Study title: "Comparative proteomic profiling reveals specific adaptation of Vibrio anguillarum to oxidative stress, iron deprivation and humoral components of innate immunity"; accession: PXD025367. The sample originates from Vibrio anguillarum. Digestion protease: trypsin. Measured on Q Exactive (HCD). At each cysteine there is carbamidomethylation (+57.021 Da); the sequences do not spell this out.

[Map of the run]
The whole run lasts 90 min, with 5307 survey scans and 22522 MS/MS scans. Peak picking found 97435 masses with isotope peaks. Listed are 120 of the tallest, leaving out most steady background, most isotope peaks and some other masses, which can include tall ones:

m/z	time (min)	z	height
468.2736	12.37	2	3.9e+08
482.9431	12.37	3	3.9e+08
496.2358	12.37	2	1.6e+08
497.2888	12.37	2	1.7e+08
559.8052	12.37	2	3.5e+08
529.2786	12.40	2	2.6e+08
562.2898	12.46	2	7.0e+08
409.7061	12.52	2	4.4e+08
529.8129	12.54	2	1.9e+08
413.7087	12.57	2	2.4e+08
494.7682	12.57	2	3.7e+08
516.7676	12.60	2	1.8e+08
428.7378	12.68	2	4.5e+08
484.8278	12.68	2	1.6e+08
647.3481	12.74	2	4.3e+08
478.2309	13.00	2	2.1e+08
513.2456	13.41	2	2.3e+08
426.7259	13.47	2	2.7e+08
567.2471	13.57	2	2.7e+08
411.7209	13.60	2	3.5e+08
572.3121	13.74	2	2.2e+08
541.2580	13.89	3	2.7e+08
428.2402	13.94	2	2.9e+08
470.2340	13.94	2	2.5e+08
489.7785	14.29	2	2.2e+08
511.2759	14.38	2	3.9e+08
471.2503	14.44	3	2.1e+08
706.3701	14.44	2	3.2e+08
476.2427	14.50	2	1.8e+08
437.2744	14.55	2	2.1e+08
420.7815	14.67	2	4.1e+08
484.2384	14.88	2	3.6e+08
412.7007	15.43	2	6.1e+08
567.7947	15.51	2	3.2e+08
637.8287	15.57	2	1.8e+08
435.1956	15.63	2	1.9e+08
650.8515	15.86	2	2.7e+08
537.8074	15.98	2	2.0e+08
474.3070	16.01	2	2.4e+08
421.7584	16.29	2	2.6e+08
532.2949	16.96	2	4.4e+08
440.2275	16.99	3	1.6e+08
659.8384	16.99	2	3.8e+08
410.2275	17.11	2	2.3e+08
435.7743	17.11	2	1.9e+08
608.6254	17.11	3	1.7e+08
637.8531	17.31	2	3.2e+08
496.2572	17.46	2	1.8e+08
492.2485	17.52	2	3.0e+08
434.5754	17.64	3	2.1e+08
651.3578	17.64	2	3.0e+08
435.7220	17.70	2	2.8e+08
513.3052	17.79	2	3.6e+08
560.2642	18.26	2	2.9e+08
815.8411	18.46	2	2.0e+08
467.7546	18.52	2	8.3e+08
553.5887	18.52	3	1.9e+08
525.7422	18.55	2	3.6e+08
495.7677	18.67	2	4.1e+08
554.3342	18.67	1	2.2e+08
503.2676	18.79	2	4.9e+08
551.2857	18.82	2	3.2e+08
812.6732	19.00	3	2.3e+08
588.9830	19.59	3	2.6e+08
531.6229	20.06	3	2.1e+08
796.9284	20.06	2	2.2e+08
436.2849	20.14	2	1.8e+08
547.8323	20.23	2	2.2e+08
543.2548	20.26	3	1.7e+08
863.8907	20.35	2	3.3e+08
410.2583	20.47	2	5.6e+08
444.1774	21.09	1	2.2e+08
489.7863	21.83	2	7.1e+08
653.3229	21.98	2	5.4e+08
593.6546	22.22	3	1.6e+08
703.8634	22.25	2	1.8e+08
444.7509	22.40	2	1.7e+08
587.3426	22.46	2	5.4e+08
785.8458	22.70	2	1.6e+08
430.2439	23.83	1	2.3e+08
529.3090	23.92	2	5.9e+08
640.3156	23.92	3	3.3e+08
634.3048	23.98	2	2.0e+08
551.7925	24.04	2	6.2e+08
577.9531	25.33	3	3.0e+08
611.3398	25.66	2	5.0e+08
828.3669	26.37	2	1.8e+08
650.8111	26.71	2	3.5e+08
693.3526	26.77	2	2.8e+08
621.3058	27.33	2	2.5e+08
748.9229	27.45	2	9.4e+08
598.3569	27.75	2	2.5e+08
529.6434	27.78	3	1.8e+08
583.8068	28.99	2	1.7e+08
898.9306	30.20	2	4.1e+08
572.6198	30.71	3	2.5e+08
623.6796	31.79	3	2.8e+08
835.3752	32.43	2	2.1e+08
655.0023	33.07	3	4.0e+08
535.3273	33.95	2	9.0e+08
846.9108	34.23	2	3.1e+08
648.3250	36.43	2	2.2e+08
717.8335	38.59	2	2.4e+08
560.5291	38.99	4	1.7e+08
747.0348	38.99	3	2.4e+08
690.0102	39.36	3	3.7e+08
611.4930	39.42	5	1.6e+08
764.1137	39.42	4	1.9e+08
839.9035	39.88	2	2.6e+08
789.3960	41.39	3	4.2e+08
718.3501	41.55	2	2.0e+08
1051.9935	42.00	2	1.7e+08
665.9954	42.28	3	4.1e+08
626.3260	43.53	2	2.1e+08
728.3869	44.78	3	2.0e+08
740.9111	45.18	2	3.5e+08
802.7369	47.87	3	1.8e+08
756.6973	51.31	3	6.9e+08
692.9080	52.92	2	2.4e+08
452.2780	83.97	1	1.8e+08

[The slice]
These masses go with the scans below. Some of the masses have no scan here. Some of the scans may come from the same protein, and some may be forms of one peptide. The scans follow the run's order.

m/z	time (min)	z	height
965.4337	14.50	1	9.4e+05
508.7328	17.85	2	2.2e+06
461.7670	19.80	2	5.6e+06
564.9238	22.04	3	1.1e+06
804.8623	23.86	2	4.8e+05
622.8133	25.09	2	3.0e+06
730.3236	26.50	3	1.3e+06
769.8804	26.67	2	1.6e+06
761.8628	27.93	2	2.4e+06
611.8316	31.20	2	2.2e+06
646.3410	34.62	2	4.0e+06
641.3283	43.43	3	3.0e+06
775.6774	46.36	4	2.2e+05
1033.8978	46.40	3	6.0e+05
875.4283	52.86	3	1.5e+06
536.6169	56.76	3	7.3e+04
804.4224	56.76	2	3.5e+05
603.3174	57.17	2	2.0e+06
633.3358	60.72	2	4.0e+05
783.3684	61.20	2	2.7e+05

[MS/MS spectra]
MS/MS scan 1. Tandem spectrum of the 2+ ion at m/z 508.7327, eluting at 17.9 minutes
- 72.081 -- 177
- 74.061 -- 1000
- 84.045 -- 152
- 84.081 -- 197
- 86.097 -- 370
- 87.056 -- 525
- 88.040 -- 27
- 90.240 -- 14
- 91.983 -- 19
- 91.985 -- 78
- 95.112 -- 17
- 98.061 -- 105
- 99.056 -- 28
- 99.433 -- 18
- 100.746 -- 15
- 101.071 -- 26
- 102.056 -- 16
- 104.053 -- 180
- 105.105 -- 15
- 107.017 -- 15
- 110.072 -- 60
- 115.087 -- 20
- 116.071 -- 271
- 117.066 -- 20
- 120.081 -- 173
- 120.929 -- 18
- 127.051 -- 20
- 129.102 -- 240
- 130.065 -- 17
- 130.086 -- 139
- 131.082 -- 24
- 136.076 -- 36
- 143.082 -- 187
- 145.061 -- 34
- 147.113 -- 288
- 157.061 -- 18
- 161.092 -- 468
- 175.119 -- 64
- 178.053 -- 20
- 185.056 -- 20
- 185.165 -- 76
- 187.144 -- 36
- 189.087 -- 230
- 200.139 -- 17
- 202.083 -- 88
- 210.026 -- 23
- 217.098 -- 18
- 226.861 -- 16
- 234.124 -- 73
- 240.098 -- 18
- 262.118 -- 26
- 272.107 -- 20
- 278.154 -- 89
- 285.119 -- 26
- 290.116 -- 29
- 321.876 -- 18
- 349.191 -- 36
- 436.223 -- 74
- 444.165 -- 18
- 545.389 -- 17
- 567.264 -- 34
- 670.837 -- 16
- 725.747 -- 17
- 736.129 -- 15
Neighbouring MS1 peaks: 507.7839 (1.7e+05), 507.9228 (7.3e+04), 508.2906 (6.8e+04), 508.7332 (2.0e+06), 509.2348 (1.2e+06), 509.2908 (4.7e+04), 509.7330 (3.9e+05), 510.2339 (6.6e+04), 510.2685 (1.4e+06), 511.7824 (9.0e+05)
Sequence: TSNFMSAMK
Probability correct: 0.99
Peak identities:
mz,ion
74.061,a1
84.081,immonium K-17
87.056,immonium N
104.053,immonium M
120.081,immonium F
129.102,y1-18
130.086,y1-17
147.113,y1
161.092,a2
189.087,b2
202.083,SN internal
234.124,NF-28 internal
262.118,NF internal
272.107,MSA-18 internal
278.154,y2
285.119,b3-18
290.116,MSA internal
349.191,y3
436.223,y4
567.264,y5

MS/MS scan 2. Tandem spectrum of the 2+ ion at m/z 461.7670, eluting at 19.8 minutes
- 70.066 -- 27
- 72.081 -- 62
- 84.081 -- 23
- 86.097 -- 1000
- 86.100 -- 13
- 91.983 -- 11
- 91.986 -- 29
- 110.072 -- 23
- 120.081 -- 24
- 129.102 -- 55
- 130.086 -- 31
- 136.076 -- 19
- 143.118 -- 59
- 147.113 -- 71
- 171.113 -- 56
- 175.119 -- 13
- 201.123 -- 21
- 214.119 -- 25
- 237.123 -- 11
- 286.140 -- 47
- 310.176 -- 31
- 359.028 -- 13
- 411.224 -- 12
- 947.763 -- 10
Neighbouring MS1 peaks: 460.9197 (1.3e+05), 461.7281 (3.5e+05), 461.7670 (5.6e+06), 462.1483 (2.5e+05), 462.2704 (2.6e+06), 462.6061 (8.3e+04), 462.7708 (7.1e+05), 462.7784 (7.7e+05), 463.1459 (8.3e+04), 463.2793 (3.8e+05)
Sequence: LGDIITYK
Probability correct: 0.99
Peak identities:
mz,ion
84.081,immonium K-17
86.097,immonium L/I
129.102,y1-18
130.086,y1-17
136.076,immonium Y
143.118,a2
147.113,y1
171.113,b2
286.140,b3
310.176,y2
411.224,y3

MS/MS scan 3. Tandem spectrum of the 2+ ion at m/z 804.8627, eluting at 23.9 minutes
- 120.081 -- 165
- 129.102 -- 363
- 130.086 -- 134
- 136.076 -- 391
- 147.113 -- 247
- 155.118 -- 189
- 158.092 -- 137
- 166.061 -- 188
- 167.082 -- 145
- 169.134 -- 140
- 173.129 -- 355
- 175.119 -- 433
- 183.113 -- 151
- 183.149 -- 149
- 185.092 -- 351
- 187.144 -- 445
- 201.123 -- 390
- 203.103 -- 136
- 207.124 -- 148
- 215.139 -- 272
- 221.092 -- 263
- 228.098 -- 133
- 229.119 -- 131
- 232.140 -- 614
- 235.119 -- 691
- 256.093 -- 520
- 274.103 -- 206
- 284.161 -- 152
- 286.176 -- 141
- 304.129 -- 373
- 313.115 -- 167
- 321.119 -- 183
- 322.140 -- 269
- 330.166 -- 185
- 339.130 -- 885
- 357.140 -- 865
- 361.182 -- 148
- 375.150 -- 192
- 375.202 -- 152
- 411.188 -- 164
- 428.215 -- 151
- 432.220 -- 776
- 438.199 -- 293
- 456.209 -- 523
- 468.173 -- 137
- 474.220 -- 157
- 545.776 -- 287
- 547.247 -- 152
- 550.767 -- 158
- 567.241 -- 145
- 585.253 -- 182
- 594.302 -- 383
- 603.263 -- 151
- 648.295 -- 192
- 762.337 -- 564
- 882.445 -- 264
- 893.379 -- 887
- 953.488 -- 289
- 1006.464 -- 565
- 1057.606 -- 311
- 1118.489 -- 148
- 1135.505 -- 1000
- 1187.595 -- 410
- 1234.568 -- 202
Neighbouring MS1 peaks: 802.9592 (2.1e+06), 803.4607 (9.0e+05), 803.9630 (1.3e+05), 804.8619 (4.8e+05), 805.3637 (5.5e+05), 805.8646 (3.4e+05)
Sequence: N[+0.9840]GTTVEIMNTDAEGR
Probability correct: 0.99
Peak identities:
mz,ion
158.092,y1-17
173.129,TV-28 internal
175.119,y1
183.113,TV-18 internal
185.092,TT-18 internal
201.123,TV internal
203.103,TT internal
229.119,VE internal
232.140,y2
256.093,b3-18
274.103,b3
330.166,TVE internal
357.140,b4-18
361.182,y3
375.150,b4
432.220,y4
456.209,b5-18
474.220,b5
547.247,y5
585.253,b6-18
603.263,b6
648.295,y6
762.337,y7
893.379,y8
1006.464,y9
1135.505,y10
1234.568,y11

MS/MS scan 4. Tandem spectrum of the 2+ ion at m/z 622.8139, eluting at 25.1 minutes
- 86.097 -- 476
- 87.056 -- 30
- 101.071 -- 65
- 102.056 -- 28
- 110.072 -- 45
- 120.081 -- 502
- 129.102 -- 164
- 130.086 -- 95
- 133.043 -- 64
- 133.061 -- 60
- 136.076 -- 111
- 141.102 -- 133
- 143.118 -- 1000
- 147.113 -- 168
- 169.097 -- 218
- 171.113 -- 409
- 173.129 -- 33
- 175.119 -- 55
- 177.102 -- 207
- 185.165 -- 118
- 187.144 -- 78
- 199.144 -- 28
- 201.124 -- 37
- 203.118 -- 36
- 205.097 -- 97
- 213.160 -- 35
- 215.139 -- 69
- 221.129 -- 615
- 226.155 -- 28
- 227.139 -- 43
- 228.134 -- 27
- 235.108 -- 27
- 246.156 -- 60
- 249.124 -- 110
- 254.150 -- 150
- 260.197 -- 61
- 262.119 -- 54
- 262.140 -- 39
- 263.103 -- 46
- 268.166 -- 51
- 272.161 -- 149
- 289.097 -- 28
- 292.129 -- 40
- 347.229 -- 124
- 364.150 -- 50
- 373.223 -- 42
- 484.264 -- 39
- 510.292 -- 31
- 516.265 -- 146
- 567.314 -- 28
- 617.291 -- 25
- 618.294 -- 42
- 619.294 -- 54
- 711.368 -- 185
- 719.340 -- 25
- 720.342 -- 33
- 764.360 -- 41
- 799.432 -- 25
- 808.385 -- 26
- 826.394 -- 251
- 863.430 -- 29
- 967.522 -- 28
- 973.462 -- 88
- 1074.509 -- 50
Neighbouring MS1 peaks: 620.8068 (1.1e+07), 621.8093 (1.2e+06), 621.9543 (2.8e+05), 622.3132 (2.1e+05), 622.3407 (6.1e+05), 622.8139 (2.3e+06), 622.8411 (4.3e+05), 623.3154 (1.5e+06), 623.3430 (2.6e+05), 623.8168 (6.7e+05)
Sequence: GITFDSGGYSLK
Probability correct: 0.99
Peak identities:
mz,ion
86.097,immonium L/I
120.081,immonium F
129.102,y1-18
130.086,y1-17
136.076,immonium Y
143.118,a2
147.113,y1
171.113,b2
173.129,SL-28 internal
187.144,IT-28 internal
201.124,SL internal
215.139,IT internal
221.129,TF-28 internal
235.108,FD-28 internal
249.124,TF internal
254.150,b3-18
260.197,y2
263.103,FD internal
272.161,b3
347.229,y3
364.150,TFD internal
510.292,y4
567.314,y5
711.368,y7
808.385,y8-18
826.394,y8
973.462,y9
1074.509,y10

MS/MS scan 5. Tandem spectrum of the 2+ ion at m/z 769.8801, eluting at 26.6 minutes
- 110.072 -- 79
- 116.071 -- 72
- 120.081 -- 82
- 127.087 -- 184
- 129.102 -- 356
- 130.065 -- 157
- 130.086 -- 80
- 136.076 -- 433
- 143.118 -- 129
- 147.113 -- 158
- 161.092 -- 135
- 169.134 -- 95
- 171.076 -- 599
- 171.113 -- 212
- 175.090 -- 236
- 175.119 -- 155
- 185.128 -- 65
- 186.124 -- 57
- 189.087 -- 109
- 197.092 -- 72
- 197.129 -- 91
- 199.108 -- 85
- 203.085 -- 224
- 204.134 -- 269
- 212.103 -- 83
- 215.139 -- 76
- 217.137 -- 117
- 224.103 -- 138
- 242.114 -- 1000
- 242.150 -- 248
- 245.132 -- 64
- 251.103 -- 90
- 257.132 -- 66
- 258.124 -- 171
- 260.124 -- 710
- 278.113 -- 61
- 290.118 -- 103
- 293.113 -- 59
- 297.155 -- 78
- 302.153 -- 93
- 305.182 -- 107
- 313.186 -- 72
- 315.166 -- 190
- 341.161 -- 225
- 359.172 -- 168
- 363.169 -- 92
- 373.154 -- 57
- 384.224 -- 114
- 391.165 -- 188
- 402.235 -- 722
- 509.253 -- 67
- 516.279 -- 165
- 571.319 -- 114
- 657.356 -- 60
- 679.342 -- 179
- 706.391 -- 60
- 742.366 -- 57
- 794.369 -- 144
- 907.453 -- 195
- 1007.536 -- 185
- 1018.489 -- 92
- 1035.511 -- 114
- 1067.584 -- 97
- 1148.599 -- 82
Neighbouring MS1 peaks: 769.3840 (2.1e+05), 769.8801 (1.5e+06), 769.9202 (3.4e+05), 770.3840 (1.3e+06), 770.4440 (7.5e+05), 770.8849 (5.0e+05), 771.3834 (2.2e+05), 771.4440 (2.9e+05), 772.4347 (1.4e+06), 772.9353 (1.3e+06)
Sequence: TSAMLQLDYNPTGK
Probability correct: 0.99
Peak identities:
mz,ion
129.102,y1-18
130.086,y1-17
136.076,immonium Y
147.113,y1
161.092,a2
171.076,b2-18
171.113,PT-28 internal
175.090,AM-28 internal
186.124,y2-18
189.087,b2
199.108,PT internal
203.085,AM internal
204.134,y2
212.103,NP internal
217.137,ML-28 internal
242.114,b3-18
242.150,LQ internal
245.132,ML internal
260.124,b3
278.113,YN internal
290.118,SAM internal
305.182,y3
363.169,a4
373.154,b4-18
384.224,y4-18
391.165,b4
402.235,y4
509.253,y9-18(2+)
516.279,y5
679.342,y6
794.369,y7
907.453,y8
1018.489,y9-17
1035.511,y9
1148.599,y10

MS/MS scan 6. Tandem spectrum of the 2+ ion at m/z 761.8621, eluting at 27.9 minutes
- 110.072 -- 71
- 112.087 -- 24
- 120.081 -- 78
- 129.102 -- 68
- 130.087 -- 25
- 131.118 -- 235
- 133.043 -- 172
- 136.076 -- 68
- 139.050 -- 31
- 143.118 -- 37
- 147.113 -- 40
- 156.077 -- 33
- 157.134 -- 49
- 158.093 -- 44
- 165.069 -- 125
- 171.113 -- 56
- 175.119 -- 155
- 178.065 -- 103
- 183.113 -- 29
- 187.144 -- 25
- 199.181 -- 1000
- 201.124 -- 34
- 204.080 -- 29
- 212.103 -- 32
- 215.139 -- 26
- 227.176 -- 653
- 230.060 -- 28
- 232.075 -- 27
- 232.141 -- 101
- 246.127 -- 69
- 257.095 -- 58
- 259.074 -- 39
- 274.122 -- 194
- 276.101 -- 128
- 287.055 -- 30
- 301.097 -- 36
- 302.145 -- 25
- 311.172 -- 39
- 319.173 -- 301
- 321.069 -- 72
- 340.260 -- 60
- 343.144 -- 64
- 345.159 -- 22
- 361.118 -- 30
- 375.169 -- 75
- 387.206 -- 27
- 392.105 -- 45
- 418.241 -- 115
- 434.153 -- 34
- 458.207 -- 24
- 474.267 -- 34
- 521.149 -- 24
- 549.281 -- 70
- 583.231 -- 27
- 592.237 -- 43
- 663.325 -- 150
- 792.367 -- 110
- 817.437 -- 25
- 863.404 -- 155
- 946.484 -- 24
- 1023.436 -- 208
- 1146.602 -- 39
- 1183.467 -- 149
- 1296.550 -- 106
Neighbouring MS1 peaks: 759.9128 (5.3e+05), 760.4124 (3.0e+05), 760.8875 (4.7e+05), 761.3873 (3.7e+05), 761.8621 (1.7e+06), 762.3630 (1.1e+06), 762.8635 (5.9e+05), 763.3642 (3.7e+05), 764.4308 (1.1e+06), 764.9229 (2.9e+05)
Sequence: LILCCAENMVSGR
Probability correct: 0.99
Peak identities:
mz,ion
112.087,immonium R-17
133.043,immonium C(cam)
158.093,y1-17
175.119,y1
199.181,a2
204.080,CA-28 internal
227.176,b2
232.075,CA internal
232.141,y2
246.127,LC-28 internal
274.122,LC internal
302.145,y3-17
319.173,y3
321.069,CC internal
340.260,b3
345.159,NMV internal
361.118,CAE internal
375.169,MVSG internal
387.206,ILC internal
392.105,CCA internal
418.241,y4
434.153,LCC internal
521.149,CCAE internal
549.281,y5
583.231,y10-18(2+)
592.237,y10(2+)
663.325,y6
792.367,y7
863.404,y8
1023.436,y9
1183.467,y10
1296.550,y11

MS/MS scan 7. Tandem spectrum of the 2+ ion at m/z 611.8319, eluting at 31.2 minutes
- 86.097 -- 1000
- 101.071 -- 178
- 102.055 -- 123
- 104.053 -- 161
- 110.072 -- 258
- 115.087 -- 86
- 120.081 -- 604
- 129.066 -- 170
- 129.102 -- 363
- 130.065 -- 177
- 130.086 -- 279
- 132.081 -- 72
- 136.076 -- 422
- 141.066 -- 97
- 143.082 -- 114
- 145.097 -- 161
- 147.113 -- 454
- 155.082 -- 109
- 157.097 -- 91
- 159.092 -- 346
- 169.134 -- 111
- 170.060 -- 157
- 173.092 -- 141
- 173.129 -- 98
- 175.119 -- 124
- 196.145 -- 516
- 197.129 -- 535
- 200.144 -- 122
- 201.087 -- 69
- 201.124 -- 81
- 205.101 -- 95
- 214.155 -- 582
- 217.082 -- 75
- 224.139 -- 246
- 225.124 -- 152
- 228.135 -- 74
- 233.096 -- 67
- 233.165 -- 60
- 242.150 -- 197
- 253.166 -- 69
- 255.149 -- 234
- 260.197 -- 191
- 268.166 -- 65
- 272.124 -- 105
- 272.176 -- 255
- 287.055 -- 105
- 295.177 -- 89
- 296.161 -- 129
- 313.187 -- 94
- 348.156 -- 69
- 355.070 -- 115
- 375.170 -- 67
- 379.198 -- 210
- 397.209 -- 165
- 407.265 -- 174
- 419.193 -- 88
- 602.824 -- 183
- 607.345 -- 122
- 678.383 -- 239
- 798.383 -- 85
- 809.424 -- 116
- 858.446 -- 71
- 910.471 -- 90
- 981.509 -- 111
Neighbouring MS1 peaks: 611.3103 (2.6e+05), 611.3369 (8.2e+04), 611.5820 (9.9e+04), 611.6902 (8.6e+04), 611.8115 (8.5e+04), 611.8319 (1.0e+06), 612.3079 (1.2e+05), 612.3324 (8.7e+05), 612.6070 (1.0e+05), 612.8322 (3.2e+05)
Sequence: QLATMAAEFIK
Probability correct: 0.99
Peak identities:
mz,ion
86.097,immonium L/I
101.071,a1
102.055,immonium E
104.053,immonium M
115.087,AA-28 internal
120.081,immonium F
129.102,y1-18
130.086,y1-17
143.082,AA internal
145.097,AT-28 internal
147.113,y1
155.082,AT-18 internal
173.092,AT internal
201.087,AE internal
205.101,TM-28 internal
214.155,a2
224.139,b2-18
225.124,b2-17
233.096,TM internal
242.150,b2
260.197,y2
272.124,AAE internal
295.177,b3-18
296.161,b3-17
313.187,b3
348.156,AEF internal
375.170,ATMA internal
397.209,b4-17
407.265,y3
419.193,AAEF internal
602.824,parent-18(2+)
607.345,y5
678.383,y6
798.383,b8-18
809.424,y7
910.471,y8
981.509,y9

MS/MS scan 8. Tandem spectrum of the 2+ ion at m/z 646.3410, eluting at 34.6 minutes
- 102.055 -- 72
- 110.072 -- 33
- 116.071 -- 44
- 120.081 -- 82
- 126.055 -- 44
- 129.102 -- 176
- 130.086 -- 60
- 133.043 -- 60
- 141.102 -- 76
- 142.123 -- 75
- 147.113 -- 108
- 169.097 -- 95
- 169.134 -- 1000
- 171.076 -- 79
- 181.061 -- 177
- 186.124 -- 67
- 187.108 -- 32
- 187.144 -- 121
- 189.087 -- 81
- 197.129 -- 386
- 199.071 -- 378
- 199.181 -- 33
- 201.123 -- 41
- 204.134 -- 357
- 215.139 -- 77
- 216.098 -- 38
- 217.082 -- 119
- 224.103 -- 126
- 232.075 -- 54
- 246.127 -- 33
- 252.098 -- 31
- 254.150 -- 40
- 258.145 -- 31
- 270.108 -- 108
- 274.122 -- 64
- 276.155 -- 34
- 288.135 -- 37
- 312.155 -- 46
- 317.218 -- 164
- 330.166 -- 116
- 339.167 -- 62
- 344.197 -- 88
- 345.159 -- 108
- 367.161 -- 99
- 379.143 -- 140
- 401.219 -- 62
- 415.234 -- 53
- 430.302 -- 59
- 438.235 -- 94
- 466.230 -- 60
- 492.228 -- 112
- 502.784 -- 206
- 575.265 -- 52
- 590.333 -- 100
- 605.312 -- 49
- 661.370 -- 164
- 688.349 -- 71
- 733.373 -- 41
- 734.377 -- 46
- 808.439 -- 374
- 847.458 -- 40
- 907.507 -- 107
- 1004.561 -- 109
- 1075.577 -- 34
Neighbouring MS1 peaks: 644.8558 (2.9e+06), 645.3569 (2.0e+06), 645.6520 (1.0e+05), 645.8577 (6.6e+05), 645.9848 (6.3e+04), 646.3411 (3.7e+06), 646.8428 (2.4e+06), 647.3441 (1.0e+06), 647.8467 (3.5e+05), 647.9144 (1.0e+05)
Sequence: ESAPVFACLIGK
Probability correct: 0.99
Peak identities:
mz,ion
102.055,a1
120.081,immonium F
129.102,y1-18
130.086,y1-17
133.043,immonium C(cam)
141.102,AP-28 internal
147.113,y1
169.097,AP internal
169.134,PV-28 internal
186.124,y2-18
187.108,y2-17
189.087,a2
197.129,PV internal
199.071,b2-18
204.134,y2
217.082,b2
232.075,AC internal
246.127,CL-28 internal
270.108,b3-18
274.122,CL internal
317.218,y3
344.197,PVF internal
345.159,ACL internal
367.161,b4-18
379.143,FAC internal
415.234,APVF internal
430.302,y4
466.230,b5-18
492.228,FACL internal
502.784,y9(2+)
575.265,PVFAC internal
590.333,y5
661.370,y6
688.349,PVFACL internal
808.439,y7
907.507,y8
1004.561,y9

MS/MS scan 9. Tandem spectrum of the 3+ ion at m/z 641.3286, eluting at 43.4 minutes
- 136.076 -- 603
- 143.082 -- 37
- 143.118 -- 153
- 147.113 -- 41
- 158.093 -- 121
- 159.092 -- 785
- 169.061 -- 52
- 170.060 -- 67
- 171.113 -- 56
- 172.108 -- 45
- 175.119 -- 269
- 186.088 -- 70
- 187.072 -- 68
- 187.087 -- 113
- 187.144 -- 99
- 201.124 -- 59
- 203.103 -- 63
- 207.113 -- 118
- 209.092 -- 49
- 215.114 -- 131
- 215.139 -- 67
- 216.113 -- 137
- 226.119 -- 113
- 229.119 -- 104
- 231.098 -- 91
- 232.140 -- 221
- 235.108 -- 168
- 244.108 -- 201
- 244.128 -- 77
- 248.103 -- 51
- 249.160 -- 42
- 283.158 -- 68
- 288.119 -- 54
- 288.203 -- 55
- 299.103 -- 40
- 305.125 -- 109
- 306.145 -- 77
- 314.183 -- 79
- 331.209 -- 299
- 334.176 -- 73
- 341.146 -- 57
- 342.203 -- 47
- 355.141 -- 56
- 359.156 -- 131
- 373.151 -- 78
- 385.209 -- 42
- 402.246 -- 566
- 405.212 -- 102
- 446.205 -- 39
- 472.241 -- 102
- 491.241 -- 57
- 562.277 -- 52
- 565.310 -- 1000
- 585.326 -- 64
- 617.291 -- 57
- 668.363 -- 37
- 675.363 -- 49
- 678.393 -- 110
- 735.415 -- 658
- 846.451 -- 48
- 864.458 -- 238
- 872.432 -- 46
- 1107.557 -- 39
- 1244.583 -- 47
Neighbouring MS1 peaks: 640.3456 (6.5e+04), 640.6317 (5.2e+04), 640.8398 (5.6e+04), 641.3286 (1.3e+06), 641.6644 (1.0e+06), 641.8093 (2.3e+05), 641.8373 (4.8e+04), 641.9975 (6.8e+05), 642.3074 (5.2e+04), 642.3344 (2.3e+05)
Sequence: DKDLLTEGWEGIYAVGR
Probability correct: 0.99
Peak identities:
mz,ion
136.076,immonium Y
143.118,GI-28 internal
158.093,y1-17
159.092,immonium W
169.061,EG-18 internal
171.113,GI internal
175.119,y1
187.072,EG internal
187.144,LT-28 internal
201.124,DL-28 internal
203.103,TE-28 internal
207.113,YA-28 internal
215.114,y2-17
215.139,LT internal
216.113,GW-28 internal
226.119,b2-18
229.119,DL internal
231.098,TE internal
232.140,y2
235.108,YA internal
244.108,GW internal
244.128,b2
283.158,y5(2+)
288.119,TEG internal
314.183,y3-17
331.209,y3
334.176,GIY internal
341.146,b3-18
342.203,DLL internal
355.141,EGW-18 internal
359.156,b3
373.151,EGW internal
402.246,y4
405.212,GIYA internal
472.241,b4
565.310,y5
585.326,b5
668.363,b6-18
678.393,y6
735.415,y7
846.451,y8-18
864.458,y8
872.432,b8
1107.557,y10
1244.583,b11

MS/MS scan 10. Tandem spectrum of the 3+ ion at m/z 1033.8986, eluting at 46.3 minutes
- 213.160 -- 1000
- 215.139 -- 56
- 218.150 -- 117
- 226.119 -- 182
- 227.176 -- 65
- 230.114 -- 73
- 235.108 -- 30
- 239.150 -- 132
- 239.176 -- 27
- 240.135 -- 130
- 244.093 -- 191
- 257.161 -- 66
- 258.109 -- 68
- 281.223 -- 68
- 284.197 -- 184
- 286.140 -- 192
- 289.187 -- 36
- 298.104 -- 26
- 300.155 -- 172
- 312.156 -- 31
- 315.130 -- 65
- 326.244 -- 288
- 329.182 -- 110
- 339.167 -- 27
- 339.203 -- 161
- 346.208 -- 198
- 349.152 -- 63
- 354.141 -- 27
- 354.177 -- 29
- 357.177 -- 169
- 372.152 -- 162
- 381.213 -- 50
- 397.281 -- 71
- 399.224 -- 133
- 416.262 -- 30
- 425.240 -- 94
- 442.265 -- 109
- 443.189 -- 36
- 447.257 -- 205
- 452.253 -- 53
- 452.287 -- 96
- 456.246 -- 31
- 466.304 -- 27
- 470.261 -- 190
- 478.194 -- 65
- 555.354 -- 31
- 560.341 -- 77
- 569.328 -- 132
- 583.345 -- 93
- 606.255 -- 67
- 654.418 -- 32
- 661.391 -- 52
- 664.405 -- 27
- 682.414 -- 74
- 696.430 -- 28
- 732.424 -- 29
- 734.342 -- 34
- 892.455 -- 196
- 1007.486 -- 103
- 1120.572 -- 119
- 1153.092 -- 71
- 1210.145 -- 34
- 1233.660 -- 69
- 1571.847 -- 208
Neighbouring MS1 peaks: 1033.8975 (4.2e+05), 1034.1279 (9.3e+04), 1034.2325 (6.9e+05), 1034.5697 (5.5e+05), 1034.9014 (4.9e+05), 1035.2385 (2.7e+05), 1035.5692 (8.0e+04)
Sequence: LVLADGLIYANEQKPQLIIDCATLTGAAK
Probability correct: 0.99
Peak identities:
mz,ion
213.160,b2
215.139,TL internal
218.150,y2
226.119,PQ internal
227.176,LI internal
230.114,TGA internal
235.108,YA internal
244.093,NE internal
257.161,QK internal
258.109,EQ internal
284.197,VLA internal
286.140,DGL internal
289.187,y3
300.155,LAD internal
315.130,ANE internal
326.244,b3
329.182,y4-17
339.203,PQL internal
346.208,y4
349.152,YAN internal
354.141,NEQ-18 internal
357.177,LADG internal
372.152,NEQ internal
397.281,b4
399.224,VLAD internal
443.189,ANEQ internal
447.257,y5
452.287,PQLI internal
478.194,YANE internal
560.341,y6
569.328,b6
654.418,a7
661.391,y7
664.405,b7-18
682.414,b7
732.424,y8
892.455,y9
1007.486,y10
1120.572,y11
1153.092,y21(2+)
1233.660,y12
1571.847,y15

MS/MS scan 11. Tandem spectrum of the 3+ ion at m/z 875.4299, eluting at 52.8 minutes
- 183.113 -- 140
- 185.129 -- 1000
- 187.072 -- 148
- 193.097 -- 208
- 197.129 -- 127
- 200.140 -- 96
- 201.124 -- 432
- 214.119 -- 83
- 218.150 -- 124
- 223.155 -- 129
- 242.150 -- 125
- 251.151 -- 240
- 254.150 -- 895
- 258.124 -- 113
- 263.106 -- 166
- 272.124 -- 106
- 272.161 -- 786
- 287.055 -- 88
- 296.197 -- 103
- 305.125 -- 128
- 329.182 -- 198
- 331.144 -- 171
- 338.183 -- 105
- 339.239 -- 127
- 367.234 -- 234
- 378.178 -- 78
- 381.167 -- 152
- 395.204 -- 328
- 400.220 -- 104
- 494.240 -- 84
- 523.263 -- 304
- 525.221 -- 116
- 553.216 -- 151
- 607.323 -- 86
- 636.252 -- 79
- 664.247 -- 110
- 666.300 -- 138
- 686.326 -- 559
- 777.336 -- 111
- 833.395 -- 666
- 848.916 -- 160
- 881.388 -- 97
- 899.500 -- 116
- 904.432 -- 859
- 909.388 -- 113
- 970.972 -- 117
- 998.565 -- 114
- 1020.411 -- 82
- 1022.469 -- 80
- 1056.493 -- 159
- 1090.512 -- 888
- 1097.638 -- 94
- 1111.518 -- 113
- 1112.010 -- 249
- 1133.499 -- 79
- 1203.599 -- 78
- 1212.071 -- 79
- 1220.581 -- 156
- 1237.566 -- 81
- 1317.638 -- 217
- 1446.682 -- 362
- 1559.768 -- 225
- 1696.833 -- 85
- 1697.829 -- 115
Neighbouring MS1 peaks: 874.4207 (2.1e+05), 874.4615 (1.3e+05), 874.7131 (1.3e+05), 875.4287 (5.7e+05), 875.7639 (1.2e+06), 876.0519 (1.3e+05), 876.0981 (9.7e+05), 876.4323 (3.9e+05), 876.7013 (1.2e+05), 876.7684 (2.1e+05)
Sequence: AISLQGDGWHLENIWAFYQGYR
Probability correct: 0.99
Peak identities:
mz,ion
183.113,IS-18 internal
185.129,b2
201.124,IS internal
223.155,HL-28 internal
242.150,LQ internal
251.151,HL internal
254.150,b3-18
258.124,WA internal
272.161,b3
329.182,SLQ internal
338.183,y2
367.234,b4-18
378.178,y3-17
381.167,GWH internal
395.204,y3
494.240,HLEN internal
523.263,y4
686.326,y5
833.395,y6
848.916,y13(2+)
904.432,y7
1056.493,y17(2+)
1090.512,y8
1111.518,y18-18(2+)
1112.010,y18-17(2+)
1203.599,y9
1212.071,y20-17(2+)
1220.581,y20(2+)
1317.638,y10
1446.682,y11
1559.768,y12
1696.833,y13
1697.829,y13 13C

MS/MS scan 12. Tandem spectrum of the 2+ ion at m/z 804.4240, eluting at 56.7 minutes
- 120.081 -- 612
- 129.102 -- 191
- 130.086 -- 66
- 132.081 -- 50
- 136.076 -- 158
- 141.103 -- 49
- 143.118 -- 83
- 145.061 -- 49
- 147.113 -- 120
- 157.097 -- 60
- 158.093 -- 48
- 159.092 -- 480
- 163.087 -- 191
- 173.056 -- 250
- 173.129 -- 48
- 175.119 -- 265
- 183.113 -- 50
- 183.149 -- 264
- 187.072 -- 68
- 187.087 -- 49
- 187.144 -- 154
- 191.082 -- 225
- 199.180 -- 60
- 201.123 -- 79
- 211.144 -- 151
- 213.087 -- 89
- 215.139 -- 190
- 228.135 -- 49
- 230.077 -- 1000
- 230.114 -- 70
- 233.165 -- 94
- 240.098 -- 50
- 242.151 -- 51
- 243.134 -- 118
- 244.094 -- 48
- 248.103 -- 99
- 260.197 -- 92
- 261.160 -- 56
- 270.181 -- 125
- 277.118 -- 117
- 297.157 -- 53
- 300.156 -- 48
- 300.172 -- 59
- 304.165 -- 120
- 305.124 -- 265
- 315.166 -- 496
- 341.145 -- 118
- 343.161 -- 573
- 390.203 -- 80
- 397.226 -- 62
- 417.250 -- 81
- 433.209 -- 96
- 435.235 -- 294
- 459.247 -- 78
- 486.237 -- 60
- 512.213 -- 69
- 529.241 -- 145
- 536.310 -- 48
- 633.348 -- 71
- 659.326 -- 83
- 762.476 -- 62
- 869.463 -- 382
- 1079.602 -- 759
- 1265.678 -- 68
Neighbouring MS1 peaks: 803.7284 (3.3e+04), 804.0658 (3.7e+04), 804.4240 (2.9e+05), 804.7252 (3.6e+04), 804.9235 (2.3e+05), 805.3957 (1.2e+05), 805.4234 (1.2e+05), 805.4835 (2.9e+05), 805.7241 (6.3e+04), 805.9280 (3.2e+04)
Sequence: [+43.0058]-EGLWPLPLAEFHR
Probability correct: 0.90
Peak identities:
mz,ion
120.081,immonium F
145.061,a1
158.093,y1-17
159.092,immonium W
173.056,b1
175.119,y1
183.149,PL-28 internal
211.144,PL internal
230.077,b2
277.118,EF internal
300.172,LW internal
315.166,a3
343.161,b3
397.226,LWP internal
435.235,y7(2+)
459.247,y3
529.241,b4
633.348,y10(2+)
659.326,y5
869.463,y7
1079.602,y9
1265.678,y10

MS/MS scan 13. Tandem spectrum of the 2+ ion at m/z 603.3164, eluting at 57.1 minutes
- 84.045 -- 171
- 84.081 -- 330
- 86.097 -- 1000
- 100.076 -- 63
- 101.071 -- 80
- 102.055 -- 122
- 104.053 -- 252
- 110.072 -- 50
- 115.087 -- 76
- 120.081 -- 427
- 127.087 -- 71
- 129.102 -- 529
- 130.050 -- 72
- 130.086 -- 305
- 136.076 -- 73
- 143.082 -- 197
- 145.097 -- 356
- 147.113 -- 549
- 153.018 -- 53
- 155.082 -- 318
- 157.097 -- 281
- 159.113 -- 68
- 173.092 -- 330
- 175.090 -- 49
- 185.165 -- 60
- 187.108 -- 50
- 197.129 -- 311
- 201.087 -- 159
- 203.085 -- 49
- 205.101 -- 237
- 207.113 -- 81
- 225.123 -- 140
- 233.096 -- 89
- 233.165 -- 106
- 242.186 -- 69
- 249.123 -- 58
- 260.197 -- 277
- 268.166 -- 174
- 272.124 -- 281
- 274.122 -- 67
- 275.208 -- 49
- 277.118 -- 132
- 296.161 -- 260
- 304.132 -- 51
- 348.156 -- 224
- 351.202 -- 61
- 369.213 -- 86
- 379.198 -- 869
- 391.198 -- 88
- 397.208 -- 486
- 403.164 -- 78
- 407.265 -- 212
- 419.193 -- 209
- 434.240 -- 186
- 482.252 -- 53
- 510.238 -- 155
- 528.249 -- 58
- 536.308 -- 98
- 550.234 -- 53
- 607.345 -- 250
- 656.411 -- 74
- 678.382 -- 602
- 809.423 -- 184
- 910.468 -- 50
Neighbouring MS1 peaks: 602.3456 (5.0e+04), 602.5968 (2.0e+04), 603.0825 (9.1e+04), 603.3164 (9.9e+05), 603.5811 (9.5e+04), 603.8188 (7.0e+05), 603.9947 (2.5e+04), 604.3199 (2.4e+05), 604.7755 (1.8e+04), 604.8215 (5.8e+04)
Compared with scan 7, this peptide measures about 17.03 Da lighter. Shared peaks include that scan's y1, y2, y3, y5, y6, y7 and y8. Shifted by that mass: scan 7's b2 to 225.123, b3 to 296.161.
Sequence: [-17.0265]-QLATMAAEFIK
Probability correct: 0.99
Peak identities:
mz,ion
84.045,a1
84.081,immonium K-17
86.097,immonium L/I
101.071,immonium Q
102.055,immonium E
104.053,immonium M
115.087,AA-28 internal
120.081,immonium F
129.102,y1-18
130.086,y1-17
143.082,AA internal
145.097,AT-28 internal
147.113,y1
155.082,AT-18 internal
173.092,AT internal
175.090,MA-28 internal
197.129,a2
201.087,AE internal
203.085,MA internal
205.101,TM-28 internal
207.113,b2-18
225.123,b2
233.096,TM internal
242.186,y2-18
249.123,EF-28 internal
260.197,y2
268.166,a3
272.124,AAE internal
274.122,MAA internal
277.118,EF internal
296.161,b3
304.132,ATM internal
348.156,AEF internal
369.213,a4
379.198,b4-18
397.208,b4
403.164,MAAE internal
407.265,y3
419.193,AAEF internal
482.252,y9-18(2+)
510.238,b5-18
528.249,b5
536.308,y4
607.345,y5
678.382,y6
809.423,y7
910.468,y8

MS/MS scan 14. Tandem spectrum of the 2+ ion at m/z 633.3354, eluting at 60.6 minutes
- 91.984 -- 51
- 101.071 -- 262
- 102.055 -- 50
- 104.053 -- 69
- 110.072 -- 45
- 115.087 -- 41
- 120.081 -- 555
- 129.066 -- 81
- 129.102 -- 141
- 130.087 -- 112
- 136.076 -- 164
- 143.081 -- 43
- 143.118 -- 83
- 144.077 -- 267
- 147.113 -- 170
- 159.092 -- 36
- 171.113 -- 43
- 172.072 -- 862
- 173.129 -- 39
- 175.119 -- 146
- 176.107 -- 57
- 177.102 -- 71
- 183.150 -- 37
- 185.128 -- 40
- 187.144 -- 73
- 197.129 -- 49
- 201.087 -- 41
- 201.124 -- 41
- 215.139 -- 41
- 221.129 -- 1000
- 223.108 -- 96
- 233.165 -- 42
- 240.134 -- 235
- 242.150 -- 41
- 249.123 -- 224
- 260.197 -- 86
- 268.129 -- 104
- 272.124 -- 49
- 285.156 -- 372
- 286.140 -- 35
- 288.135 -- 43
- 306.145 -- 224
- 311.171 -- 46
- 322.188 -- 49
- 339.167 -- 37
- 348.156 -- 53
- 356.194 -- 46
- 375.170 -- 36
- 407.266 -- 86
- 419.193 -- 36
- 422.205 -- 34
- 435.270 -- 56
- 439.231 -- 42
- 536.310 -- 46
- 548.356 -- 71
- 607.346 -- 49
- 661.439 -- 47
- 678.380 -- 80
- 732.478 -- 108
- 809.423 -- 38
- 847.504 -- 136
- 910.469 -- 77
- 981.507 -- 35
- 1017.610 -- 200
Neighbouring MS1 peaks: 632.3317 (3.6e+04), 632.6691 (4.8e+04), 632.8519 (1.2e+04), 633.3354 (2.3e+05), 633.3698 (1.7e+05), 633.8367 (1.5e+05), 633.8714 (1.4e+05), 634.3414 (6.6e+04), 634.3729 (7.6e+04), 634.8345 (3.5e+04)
Against scan 7, this peptide measures about 43.01 Da heavier. Recurring here: scan 7's y1, y2, y3, y5, y6, y7, y8 and y9. Shifted by that mass: that scan's b2 to 285.156, b3 to 356.194.
Sequence: [+43.0058]-QLATMAAEFIK
Probability correct: 0.90
Peak identities:
mz,ion
101.071,immonium Q
102.055,immonium E
104.053,immonium M
115.087,AA-28 internal
120.081,immonium F
129.102,y1-18
130.087,y1-17
143.081,AA internal
144.077,a1
147.113,y1
172.072,b1
185.128,LA internal
201.087,AE internal
260.197,y2
268.129,b2-17
272.124,AAE internal
285.156,b2
339.167,b3-17
348.156,AEF internal
356.194,b3
375.170,ATMA internal
407.266,y3
419.193,AAEF internal
439.231,b4-18
536.310,y4
607.346,y5
678.380,y6
809.423,y7
910.469,y8
981.507,y9

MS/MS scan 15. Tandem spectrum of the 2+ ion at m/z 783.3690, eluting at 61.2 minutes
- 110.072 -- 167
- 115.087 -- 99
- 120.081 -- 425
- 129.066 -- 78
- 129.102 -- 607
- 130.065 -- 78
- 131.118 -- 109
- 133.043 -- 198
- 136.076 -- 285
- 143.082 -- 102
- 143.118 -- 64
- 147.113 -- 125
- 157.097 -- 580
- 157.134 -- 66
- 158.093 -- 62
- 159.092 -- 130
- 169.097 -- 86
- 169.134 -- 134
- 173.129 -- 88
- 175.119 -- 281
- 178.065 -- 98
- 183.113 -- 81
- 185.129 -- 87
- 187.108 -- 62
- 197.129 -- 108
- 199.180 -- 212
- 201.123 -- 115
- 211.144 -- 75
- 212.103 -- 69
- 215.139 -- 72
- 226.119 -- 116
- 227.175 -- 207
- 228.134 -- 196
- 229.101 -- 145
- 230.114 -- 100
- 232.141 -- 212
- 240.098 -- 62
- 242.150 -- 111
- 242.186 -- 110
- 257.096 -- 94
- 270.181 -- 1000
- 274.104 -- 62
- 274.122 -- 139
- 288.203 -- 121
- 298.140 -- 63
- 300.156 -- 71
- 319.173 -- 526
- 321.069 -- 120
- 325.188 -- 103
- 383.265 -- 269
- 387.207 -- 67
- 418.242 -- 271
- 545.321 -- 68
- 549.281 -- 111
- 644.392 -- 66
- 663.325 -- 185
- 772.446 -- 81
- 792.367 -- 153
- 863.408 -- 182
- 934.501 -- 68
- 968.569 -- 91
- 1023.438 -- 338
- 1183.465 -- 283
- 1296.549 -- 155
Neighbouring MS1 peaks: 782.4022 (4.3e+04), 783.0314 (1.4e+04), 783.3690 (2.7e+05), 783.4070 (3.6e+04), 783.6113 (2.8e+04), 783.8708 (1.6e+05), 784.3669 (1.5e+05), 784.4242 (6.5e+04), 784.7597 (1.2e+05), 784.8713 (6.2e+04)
Compared with scan 6, this peptide measures about 43.01 Da heavier. Recurring here: scan 6's y4, y5, y6, y7, y8, y9, y10 and y11. Shifted by that mass: scan 6's b2 to 270.181, b3 to 383.265.
Sequence: [+43.0058]-LILCCAENMVSGR
Probability correct: 0.90
Peak identities:
mz,ion
129.102,a1
133.043,immonium C(cam)
157.097,b1
158.093,y1-17
169.097,VS-18 internal
175.119,y1
187.108,VS internal
199.180,IL-28 internal
227.175,IL internal
232.141,y2
242.186,a2
270.181,b2
274.122,LC internal
319.173,y3
321.069,CC internal
383.265,b3
387.207,ILC internal
418.242,y4
549.281,y5
663.325,y6
792.367,y7
863.408,y8
1023.438,y9
1183.465,y10
1296.549,y11

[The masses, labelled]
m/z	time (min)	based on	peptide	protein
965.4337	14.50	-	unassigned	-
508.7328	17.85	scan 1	TSNFMSAMK	pepB
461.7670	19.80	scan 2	LGDIITYK	pepB
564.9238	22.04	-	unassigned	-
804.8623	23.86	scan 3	N[+0.9840]GTTVEIMNTDAEGR	pepB
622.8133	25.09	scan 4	GITFDSGGYSLK	pepB
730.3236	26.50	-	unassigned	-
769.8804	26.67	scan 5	TSAMLQLDYNPTGK	pepB
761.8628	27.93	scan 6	LILCCAENMVSGR	pepB
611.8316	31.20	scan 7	QLATMAAEFIK	pepB
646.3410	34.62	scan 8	ESAPVFACLIGK	pepB
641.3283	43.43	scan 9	DKDLLTEGWEGIYAVGR	pepB
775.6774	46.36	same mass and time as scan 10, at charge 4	LVLADGLIYANEQKPQLIIDCATLTGAAK	pepB
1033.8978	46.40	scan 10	LVLADGLIYANEQKPQLIIDCATLTGAAK	pepB
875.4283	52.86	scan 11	AISLQGDGWHLENIWAFYQGYR	pepB
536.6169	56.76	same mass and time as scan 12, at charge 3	[+43.0058]-EGLWPLPLAEFHR	pepB
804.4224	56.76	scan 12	[+43.0058]-EGLWPLPLAEFHR	pepB
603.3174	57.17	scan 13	[-17.0265]-QLATMAAEFIK	pepB
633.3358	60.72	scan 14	[+43.0058]-QLATMAAEFIK	pepB
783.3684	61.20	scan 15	[+43.0058]-LILCCAENMVSGR	pepB

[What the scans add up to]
- Scans 1, 2, 3, 4, 5, 6, 7, 8, 9, 10, 11, 12, 13, 14 and 15: 12 peptides of Aminopeptidase PepB (pepB, A0ABR9Z6D6). These scans cover residues 59-80, 126-136, 150-166, 171-217, 244-256, 260-311 and 341-353 of its 431 residues.